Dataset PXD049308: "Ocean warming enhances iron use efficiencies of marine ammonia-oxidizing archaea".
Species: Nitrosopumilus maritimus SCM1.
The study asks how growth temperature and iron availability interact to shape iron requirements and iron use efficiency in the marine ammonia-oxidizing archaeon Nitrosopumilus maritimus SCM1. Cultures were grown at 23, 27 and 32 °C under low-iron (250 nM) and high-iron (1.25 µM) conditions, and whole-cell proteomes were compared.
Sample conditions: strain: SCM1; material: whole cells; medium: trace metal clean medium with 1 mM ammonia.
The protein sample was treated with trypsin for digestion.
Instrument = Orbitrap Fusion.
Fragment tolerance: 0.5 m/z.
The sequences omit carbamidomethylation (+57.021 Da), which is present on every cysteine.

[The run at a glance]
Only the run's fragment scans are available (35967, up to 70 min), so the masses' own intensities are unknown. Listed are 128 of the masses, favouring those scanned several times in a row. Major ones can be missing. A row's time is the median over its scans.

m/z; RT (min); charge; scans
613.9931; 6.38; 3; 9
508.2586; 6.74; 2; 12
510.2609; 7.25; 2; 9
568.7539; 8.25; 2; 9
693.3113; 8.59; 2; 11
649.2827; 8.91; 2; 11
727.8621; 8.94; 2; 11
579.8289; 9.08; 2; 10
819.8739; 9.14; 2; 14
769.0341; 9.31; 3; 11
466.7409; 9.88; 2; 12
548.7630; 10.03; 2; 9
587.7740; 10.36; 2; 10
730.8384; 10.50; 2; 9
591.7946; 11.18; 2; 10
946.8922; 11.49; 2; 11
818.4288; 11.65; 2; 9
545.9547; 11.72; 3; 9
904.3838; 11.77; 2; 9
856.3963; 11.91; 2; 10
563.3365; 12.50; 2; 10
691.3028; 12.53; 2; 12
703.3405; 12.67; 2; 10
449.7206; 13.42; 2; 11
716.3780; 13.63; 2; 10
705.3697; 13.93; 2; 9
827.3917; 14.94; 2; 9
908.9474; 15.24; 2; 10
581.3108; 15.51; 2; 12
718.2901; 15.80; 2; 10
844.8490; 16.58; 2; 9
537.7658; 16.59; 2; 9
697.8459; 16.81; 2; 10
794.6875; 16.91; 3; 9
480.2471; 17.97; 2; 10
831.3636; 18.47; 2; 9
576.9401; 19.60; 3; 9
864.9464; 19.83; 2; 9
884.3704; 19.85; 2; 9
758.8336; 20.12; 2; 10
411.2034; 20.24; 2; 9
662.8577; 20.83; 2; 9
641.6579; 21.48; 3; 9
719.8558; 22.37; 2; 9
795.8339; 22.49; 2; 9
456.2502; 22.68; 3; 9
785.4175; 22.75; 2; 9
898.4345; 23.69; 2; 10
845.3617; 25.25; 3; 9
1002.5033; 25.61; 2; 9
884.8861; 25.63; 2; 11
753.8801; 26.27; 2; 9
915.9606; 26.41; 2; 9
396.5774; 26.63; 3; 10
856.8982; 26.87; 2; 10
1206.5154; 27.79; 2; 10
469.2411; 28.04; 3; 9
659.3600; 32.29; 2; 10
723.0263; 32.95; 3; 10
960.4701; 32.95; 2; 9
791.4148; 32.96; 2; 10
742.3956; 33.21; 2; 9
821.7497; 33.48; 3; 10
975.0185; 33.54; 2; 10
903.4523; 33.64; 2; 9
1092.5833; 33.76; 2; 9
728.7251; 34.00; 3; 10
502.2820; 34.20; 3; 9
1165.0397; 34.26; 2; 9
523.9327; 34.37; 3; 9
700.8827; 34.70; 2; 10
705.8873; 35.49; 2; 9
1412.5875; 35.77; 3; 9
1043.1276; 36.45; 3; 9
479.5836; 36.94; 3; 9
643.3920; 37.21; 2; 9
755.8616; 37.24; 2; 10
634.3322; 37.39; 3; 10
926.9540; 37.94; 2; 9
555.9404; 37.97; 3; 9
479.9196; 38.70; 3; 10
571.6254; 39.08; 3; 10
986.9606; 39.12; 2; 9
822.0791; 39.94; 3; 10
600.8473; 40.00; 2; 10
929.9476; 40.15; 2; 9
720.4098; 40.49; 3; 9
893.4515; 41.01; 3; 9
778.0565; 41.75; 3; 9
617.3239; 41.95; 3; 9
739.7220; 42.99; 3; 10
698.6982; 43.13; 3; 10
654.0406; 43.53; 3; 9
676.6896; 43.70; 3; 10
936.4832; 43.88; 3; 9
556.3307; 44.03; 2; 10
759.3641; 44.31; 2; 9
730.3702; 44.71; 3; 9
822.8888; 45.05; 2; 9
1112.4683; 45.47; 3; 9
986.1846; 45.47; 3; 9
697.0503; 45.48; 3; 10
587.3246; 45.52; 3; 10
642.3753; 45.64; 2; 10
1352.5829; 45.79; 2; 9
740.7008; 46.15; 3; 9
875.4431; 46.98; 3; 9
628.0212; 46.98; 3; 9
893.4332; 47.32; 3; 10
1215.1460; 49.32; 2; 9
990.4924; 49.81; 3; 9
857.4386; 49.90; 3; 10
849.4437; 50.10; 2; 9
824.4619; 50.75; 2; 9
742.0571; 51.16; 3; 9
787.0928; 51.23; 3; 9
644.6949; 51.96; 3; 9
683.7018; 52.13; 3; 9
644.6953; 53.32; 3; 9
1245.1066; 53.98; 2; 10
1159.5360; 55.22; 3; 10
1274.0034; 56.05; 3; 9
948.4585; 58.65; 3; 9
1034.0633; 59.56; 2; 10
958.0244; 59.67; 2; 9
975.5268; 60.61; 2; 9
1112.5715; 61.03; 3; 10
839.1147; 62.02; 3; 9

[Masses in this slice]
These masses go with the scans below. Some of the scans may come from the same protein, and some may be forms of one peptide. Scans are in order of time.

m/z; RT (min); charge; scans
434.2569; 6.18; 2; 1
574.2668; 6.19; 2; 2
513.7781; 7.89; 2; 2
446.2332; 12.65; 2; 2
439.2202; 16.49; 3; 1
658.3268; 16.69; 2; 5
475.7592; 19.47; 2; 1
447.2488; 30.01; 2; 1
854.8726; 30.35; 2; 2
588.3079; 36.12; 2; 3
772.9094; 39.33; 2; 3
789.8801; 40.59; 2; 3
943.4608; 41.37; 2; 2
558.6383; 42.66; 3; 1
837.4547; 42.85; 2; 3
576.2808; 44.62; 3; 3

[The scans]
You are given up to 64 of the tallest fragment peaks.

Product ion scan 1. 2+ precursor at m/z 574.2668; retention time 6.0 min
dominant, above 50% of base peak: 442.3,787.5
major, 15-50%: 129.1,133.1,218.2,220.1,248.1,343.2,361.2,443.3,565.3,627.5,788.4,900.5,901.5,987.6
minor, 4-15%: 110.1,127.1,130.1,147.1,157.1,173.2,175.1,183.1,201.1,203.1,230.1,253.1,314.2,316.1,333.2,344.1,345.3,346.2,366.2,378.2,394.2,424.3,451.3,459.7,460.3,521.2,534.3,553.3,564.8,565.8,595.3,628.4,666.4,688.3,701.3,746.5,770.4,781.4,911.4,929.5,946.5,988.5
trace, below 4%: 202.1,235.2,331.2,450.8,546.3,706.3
Rank 1: CSLCGQPPTK
Certainty: 99%
From: Methionine--tRNA ligase (metG, A9A2E8)
Peak annotations:
y1	147.1
y3	345.3
y4	442.3
y6	627.5
y6²⁺	314.2
y7	787.5
y7²⁺	394.2
y8	900.5
y8²⁺	450.8
y9	987.6
b2	248.1
b3	361.2
b4	521.2
b6	706.3
y1-H2O	129.1
y4-H2O	424.3
y5-NH3	553.3
y7-NH3	770.4
b2-H2O	230.1
b3-H2O	343.2
b6-H2O	688.3
a1	133.1
a2	220.1
a3	333.2
precursor-H2O²⁺	565.3
y4+i	443.3
y6+i	628.4
y7+i	788.4
y8+i	901.5
y9+i	988.5

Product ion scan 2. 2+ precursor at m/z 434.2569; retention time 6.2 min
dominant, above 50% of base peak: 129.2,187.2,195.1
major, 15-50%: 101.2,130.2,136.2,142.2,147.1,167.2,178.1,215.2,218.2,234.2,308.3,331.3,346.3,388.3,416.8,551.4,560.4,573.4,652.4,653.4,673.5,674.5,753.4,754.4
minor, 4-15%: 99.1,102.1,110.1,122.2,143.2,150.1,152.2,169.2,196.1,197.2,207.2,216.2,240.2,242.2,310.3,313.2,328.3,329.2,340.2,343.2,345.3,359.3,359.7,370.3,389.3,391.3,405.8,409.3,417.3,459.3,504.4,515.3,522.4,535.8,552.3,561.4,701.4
Rank 1: GHLTLQAK
Certainty: 99%
From: Methionine--tRNA ligase (metG, A9A2E8)
Peak annotations:
y1	147.1
y2	218.2
y3	346.3
y4	459.3
y5	560.4
y6	673.5
y7²⁺	405.8
b2	195.1
b3	308.3
b4	409.3
b5	522.4
y1-H2O	129.2
y3-H2O	328.3
y3-NH3	329.2
b4-H2O	391.3
b5-H2O	504.4
a2	167.2
immonium H	110.1
y5+i	561.4
y6+i	674.5

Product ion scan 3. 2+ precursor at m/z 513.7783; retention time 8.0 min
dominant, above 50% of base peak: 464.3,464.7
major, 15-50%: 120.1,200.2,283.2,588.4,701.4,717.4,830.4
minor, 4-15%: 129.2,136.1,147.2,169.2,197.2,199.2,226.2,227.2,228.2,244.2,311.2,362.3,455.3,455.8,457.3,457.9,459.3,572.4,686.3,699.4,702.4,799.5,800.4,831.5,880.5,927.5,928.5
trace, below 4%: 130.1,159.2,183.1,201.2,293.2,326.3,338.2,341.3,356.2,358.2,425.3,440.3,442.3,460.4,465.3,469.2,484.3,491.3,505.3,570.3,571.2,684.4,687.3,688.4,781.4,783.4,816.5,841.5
Rank 1: VPEEITNPK
Certainty: 99%
From: Methionine--tRNA ligase (metG, A9A2E8)
Peak annotations:
y1	147.2
y2	244.2
y3	358.2
y4	459.3
y5	572.4
y6	701.4
y7	830.4
y8	927.5
y8²⁺	464.3
b2	197.2
b3	326.3
b4	455.3
b7	783.4
b8	880.5
y1-H2O	129.2
y2-H2O	226.2
y2-NH3	227.2
y3-NH3	341.3
y4-NH3	442.3
y6-NH3	684.4
a2	169.2
y4+i	460.4
y6+i	702.4
y7+i	831.5
y8+i	928.5

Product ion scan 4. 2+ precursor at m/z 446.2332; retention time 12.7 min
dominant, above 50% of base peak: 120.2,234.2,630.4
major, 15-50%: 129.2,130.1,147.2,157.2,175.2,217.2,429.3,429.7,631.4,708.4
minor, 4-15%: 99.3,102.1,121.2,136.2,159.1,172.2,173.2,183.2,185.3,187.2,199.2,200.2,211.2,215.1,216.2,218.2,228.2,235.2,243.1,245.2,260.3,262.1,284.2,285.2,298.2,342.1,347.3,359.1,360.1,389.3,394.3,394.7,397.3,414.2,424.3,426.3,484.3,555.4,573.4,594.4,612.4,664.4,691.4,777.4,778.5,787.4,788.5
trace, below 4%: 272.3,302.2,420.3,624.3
Rank 1: NFGEPLSK
Certainty: 99%
From: Methionine--tRNA ligase (metG, A9A2E8)
Peak annotations:
y1	147.2
y3	347.3
y5	573.4
y6	630.4
y7	777.4
y7²⁺	389.3
b2	262.1
y1-H2O	129.2
y1-NH3	130.1
y2-H2O	216.2
y2-NH3	217.2
y4-H2O	426.3
y5-H2O	555.4
y6-H2O	612.4
b2-NH3	245.2
b3-NH3	302.2
y2 or a2	234.2
immonium F	120.2
y6+i	631.4
y7+i	778.5

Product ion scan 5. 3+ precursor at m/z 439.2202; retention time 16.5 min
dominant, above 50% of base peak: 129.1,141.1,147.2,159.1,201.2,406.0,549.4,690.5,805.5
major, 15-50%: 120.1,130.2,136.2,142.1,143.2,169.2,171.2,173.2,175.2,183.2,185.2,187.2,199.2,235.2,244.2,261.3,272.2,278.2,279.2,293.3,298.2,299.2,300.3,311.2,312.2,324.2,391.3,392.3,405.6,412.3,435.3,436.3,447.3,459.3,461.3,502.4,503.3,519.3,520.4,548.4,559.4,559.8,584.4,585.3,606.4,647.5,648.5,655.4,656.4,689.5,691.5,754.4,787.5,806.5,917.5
Rank 1: TPAEYVAHWNK
Certainty: 99%
From: Methionine--tRNA ligase (metG, A9A2E8)
Peak annotations:
y1	147.2
y2	261.3
y3	447.3
y4	584.4
y5	655.4
y6	754.4
y7	917.5
y7²⁺	459.3
y9²⁺	559.4
y10³⁺	406.0
b2	199.2
b8²⁺	435.3
y1-H2O	129.1
y2-NH3	244.2
b9-H2O²⁺	519.3
a2	171.2
immonium Y	136.2
immonium W	159.1
y5+i	656.4

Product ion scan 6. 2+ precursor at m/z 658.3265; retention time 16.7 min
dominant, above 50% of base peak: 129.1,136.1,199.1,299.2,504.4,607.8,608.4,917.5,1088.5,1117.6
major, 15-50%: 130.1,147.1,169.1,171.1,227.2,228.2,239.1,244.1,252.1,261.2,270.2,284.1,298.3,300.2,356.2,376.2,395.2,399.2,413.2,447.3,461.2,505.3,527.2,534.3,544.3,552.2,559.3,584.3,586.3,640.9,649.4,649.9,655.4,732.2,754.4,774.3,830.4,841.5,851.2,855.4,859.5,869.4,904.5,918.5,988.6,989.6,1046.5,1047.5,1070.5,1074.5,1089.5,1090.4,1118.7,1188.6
The same neutral mass as scan 5, in a different charge state and at about the same time. The peaks in common include scan 5's y1, y2, y3, y4, y5, y6, y7 and y9²⁺.
Rank 1: TPAEYVAHWNK
Certainty: 99%
From: Methionine--tRNA ligase (metG, A9A2E8)
Peak annotations:
y1	147.1
y2	261.2
y3	447.3
y4	584.3
y5	655.4
y6	754.4
y7	917.5
y8	1046.5
y9	1117.6
y9²⁺	559.3
y10²⁺	607.8
b2	199.1
b3	270.2
b4	399.2
b8	869.4
y1-H2O	129.1
y2-NH3	244.1
b3-H2O	252.1
b5-H2O	544.3
a2	171.1
a5	534.3
a8	841.5
precursor-H2O²⁺	649.4
immonium Y	136.1
y7+i	918.5
y8+i	1047.5
y9+i	1118.7

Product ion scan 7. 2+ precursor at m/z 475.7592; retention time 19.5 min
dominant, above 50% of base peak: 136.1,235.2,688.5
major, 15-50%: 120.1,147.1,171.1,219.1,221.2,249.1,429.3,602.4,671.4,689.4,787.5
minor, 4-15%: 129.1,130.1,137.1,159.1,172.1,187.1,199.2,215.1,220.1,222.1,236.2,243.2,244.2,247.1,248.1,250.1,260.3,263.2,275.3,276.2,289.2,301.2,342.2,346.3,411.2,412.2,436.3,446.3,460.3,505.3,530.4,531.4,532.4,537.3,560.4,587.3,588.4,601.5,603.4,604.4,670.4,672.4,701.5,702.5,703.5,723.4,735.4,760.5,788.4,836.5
Rank 1: YVQNWIK
Certainty: 99%
From: Methionine--tRNA ligase (metG, A9A2E8)
Peak annotations:
y1	147.1
y2	260.3
y3	446.3
y4	560.4
y5	688.5
y6	787.5
b2	263.2
b4	505.3
y1-H2O	129.1
y1-NH3	130.1
y2-NH3	243.2
y3-NH3	429.3
y5-NH3	671.4
a2	235.2
immonium W	159.1
y5-NH3+i	672.4
y5+i	689.4
y6+i	788.4

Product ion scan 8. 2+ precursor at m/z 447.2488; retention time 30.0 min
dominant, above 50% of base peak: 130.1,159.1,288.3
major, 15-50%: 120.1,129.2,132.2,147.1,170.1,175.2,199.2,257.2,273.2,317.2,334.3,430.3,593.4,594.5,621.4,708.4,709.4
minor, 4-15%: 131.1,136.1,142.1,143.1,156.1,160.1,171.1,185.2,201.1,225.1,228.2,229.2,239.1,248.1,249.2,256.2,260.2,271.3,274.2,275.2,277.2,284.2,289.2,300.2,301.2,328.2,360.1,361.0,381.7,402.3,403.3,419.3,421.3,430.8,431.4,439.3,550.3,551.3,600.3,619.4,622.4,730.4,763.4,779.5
Rank 1: NWYIGLK
Certainty: 99%
From: Methionine--tRNA ligase (metG, A9A2E8)
Peak annotations:
y1	147.1
y2	260.2
y3	317.2
y4	430.3
y5	593.4
y6	779.5
y1-H2O	129.2
y1-NH3	130.1
y3-NH3	300.2
b2-NH3	284.2
b6-NH3	730.4
a2	273.2
immonium Y	136.1
immonium W	159.1
y5+i	594.5

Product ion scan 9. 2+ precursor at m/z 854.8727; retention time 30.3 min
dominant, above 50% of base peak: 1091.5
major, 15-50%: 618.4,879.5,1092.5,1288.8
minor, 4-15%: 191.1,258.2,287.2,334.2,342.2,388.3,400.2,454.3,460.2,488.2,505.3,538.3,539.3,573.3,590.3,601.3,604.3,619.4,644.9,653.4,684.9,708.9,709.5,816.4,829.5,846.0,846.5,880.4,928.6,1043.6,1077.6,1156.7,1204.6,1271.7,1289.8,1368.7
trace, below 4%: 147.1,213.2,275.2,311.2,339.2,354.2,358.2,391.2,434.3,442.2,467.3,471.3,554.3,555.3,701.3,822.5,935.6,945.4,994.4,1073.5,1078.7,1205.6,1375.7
Rank 1: AFDGNIPDPEDFDEK
Certainty: 99%
From: Methionine--tRNA ligase (metG, A9A2E8)
Peak annotations:
y1	147.1
y4	538.3
y5	653.4
y7	879.5
y8	994.4
y9	1091.5
y10	1204.6
y12	1375.7
b3	334.2
b5	505.3
b6	618.4
y2-H2O	258.2
y9-H2O	1073.5
b5-NH3	488.2
b6-NH3	601.3
a2	191.1
a6	590.3
precursor-H2O²⁺	846.0
b6+i	619.4
y7+i	880.4
y9+i	1092.5
y10+i	1205.6

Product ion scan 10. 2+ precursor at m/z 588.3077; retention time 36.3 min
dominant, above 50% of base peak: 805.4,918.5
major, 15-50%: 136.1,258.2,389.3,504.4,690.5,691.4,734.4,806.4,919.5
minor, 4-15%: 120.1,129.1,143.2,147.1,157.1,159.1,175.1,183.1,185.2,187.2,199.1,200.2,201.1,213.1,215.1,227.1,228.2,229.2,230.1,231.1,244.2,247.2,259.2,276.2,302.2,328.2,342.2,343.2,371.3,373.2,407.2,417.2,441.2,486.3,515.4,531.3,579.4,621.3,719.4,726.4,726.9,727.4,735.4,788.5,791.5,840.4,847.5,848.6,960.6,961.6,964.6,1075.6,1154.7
Rank 1: SGLIDWDITR
Certainty: 99%
From: Methionine--tRNA ligase (metG, A9A2E8)
Peak annotations:
y1	175.1
y2	276.2
y3	389.3
y4	504.4
y5	690.5
y6	805.4
y7	918.5
b3	258.2
b5	486.3
y1-H2O	157.1
y6-NH3	788.5
a4	343.2
precursor-H2O²⁺	579.4
immonium W	159.1
y5+i	691.4
y6+i	806.4
y7+i	919.5

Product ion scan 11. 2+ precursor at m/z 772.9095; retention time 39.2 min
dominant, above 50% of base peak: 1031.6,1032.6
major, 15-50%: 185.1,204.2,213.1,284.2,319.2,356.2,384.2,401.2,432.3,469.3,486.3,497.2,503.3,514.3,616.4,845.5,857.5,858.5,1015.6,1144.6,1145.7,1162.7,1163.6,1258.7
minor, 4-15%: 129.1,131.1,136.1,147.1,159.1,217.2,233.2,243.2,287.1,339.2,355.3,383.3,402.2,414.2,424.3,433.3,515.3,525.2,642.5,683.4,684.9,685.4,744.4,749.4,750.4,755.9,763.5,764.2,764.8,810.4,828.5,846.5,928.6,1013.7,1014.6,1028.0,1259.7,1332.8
Rank 1: SAQNIWTQLALDGK
Certainty: 99%
From: Methionine--tRNA ligase (metG, A9A2E8)
Peak annotations:
y1	147.1
y2	204.2
y3	319.2
y4	432.3
y5	503.3
y6	616.4
y7	744.4
y8	845.5
y9	1031.6
y10	1144.6
y11	1258.7
b3	287.1
b4	401.2
b5	514.3
y1-H2O	129.1
y8-NH3	828.5
y9-H2O	1013.7
y12-H2O²⁺	684.9
b4-H2O	383.3
b4-NH3	384.2
b5-NH3	497.2
b6-NH3	683.4
a2	131.1
y4-H2O or y8-H2O²⁺	414.2
a5 or y5-NH3	486.3
y9-NH3 or a9	1014.6
precursor-H2O²⁺	764.2
b4+i	402.2
y4+i	433.3
b5+i	515.3
y8+i	846.5
y9+i	1032.6
y10+i	1145.7
y11+i	1259.7

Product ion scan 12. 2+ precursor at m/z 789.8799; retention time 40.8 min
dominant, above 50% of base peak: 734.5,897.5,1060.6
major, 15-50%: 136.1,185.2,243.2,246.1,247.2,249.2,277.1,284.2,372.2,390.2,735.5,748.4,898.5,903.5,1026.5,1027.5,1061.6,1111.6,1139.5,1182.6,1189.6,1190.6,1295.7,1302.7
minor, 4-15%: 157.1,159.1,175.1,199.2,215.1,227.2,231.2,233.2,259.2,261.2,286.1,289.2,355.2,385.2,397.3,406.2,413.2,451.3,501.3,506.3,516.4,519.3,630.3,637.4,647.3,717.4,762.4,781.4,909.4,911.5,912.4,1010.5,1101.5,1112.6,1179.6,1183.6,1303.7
Rank 1: EFLEYYPADYLR
Certainty: 99%
From: Methionine--tRNA ligase (metG, A9A2E8)
Peak annotations:
y1	175.1
y3	451.3
y5	637.4
y6	734.5
y7	897.5
y8	1060.6
y9	1189.6
y10	1302.7
b2	277.1
b3	390.2
b4	519.3
y1-H2O	157.1
y6-NH3	717.4
b2-H2O	259.2
b3-H2O	372.2
b4-H2O	501.3
a2	249.2
immonium Y	136.1
y6+i	735.5
y7+i	898.5
y8+i	1061.6
y9+i	1190.6
y10+i	1303.7

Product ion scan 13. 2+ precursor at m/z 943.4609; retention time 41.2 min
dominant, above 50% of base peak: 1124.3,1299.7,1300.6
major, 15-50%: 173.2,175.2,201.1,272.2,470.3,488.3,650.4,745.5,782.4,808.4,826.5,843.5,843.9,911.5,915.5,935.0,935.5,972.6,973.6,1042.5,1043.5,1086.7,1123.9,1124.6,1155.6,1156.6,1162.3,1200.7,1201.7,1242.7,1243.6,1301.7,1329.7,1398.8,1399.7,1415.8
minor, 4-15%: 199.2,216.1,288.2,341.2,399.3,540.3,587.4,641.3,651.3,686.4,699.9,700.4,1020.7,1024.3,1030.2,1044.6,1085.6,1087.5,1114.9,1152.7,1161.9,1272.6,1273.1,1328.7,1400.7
Rank 1: SLASEVGSLMEQNHLDR
Certainty: 99%
From: Methionine--tRNA ligase (metG, A9A2E8)
Peak annotations:
y1	175.2
y4	540.3
y6	782.4
y7	911.5
y8	1042.5
y9	1155.6
y10	1242.7
y11	1299.7
y11²⁺	650.4
y12	1398.8
y12²⁺	699.9
y15²⁺	843.5
b2	201.1
b3	272.2
b5	488.3
b6	587.4
b4-H2O	341.2
b5-H2O	470.3
b9-H2O	826.5
b13-H2O	1328.7
b13-NH3	1329.7
a2	173.2
y8+i	1043.5
y9+i	1156.6
y11+i	1300.6

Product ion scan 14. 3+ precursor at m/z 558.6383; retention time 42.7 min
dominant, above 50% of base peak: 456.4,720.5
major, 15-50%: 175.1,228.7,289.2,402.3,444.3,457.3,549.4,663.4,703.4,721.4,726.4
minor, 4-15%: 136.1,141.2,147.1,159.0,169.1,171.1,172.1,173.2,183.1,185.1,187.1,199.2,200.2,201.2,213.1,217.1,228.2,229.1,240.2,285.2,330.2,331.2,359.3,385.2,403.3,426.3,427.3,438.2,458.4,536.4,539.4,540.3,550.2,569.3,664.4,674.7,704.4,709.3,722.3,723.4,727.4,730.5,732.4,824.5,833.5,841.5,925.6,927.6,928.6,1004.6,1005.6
Rank 1: INSELIGNLGNFINR
Certainty: 99%
From: Methionine--tRNA ligase (metG, A9A2E8)
Peak annotations:
y1	175.1
y2	289.2
y3	402.3
y4	549.4
y5	663.4
y6	720.5
y7	833.5
y9	1004.6
b2	228.2
b4	444.3
b8	841.5
y6-NH3	703.4
b4-H2O	426.3
b4-NH3	427.3
b5-NH3	540.3
b7-H2O	709.3
y3+i	403.3
y4+i	550.2
y5+i	664.4
y6-NH3+i	704.4
y6+i	721.4
y9+i	1005.6

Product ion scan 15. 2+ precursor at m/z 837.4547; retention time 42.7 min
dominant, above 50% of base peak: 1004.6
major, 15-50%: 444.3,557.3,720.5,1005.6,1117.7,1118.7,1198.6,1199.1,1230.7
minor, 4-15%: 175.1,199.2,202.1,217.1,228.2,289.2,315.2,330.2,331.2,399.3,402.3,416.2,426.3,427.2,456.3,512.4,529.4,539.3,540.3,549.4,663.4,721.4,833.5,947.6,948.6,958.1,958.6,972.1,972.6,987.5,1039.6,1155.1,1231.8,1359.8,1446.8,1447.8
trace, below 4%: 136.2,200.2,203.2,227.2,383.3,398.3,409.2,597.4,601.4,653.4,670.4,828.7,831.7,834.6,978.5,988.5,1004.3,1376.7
Same neutral mass as scan 14, in a different charge state and at about the same time. Recurring here: that scan's y1, y2, y3, y4, y5, y6, y7 and y9.
Rank 1: INSELIGNLGNFINR
Certainty: 99%
From: Methionine--tRNA ligase (metG, A9A2E8)
Peak annotations:
y1	175.1
y2	289.2
y3	402.3
y4	549.4
y5	663.4
y6	720.5
y7	833.5
y8	947.6
y9	1004.6
y10	1117.7
y11	1230.7
y12	1359.8
y13	1446.8
b2	228.2
b3	315.2
b4	444.3
b5	557.3
b6	670.4
y9-NH3	987.5
b4-H2O	426.3
b5-H2O	539.3
b6-NH3	653.4
a4	416.2
a5	529.4
precursor-H2O²⁺	828.7
y6+i	721.4
y7+i	834.6
y8+i	948.6
y9-NH3+i	988.5
y9+i	1005.6
y10+i	1118.7
y11+i	1231.8
y13+i	1447.8

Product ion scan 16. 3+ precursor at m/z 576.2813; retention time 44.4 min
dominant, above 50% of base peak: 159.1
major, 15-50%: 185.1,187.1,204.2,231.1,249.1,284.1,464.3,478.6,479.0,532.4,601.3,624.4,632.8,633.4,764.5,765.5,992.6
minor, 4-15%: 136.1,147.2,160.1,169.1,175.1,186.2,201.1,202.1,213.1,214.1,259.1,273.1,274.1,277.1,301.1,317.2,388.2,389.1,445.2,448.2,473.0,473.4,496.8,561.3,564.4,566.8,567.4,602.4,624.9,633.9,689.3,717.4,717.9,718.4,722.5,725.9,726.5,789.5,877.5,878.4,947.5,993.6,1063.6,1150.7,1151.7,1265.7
Rank 1: EFWNSADIYHFIGK
Certainty: 99%
From: Methionine--tRNA ligase (metG, A9A2E8)
Peak annotations:
y1	147.2
y2	204.2
y3	317.2
y4	464.3
y5	601.3
y6	764.5
y7	877.5
y8	992.6
y8²⁺	496.8
y9	1063.6
y9²⁺	532.4
y10	1150.7
y12²⁺	725.9
b2	277.1
y2-NH3	187.1
y10-H2O²⁺	566.8
b2-H2O	259.1
b3-H2O	445.2
b8-H2O²⁺	473.4
a2	249.1
immonium Y	136.1
immonium W	159.1
y5+i	602.4
y7+i	878.4
y8+i	993.6
y10+i	1151.7

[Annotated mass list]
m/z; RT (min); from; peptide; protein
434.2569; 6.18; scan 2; GHLTLQAK; metG
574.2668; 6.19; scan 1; CSLCGQPPTK; metG
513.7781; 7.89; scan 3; VPEEITNPK; metG
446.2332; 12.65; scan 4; NFGEPLSK; metG
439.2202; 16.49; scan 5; TPAEYVAHWNK; metG
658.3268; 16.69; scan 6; TPAEYVAHWNK; metG
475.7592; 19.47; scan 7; YVQNWIK; metG
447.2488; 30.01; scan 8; NWYIGLK; metG
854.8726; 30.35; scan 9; AFDGNIPDPEDFDEK; metG
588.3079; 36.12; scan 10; SGLIDWDITR; metG
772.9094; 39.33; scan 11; SAQNIWTQLALDGK; metG
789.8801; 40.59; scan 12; EFLEYYPADYLR; metG
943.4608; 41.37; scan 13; SLASEVGSLMEQNHLDR; metG
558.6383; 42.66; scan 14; INSELIGNLGNFINR; metG
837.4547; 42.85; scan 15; INSELIGNLGNFINR; metG
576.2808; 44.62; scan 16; EFWNSADIYHFIGK; metG

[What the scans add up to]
- Scans 1, 2, 3, 4, 5, 6, 7, 8, 9, 10, 11, 12, 13, 14, 15 and 16: 14 peptides of Methionine--tRNA ligase (metG, A9A2E8). These scans cover residues 67-77, 163-181, 193-200, 215-231, 276-289, 320-327, 334-352, 377-391, 399-413, 423-439 and 492-505 of its 551 residues.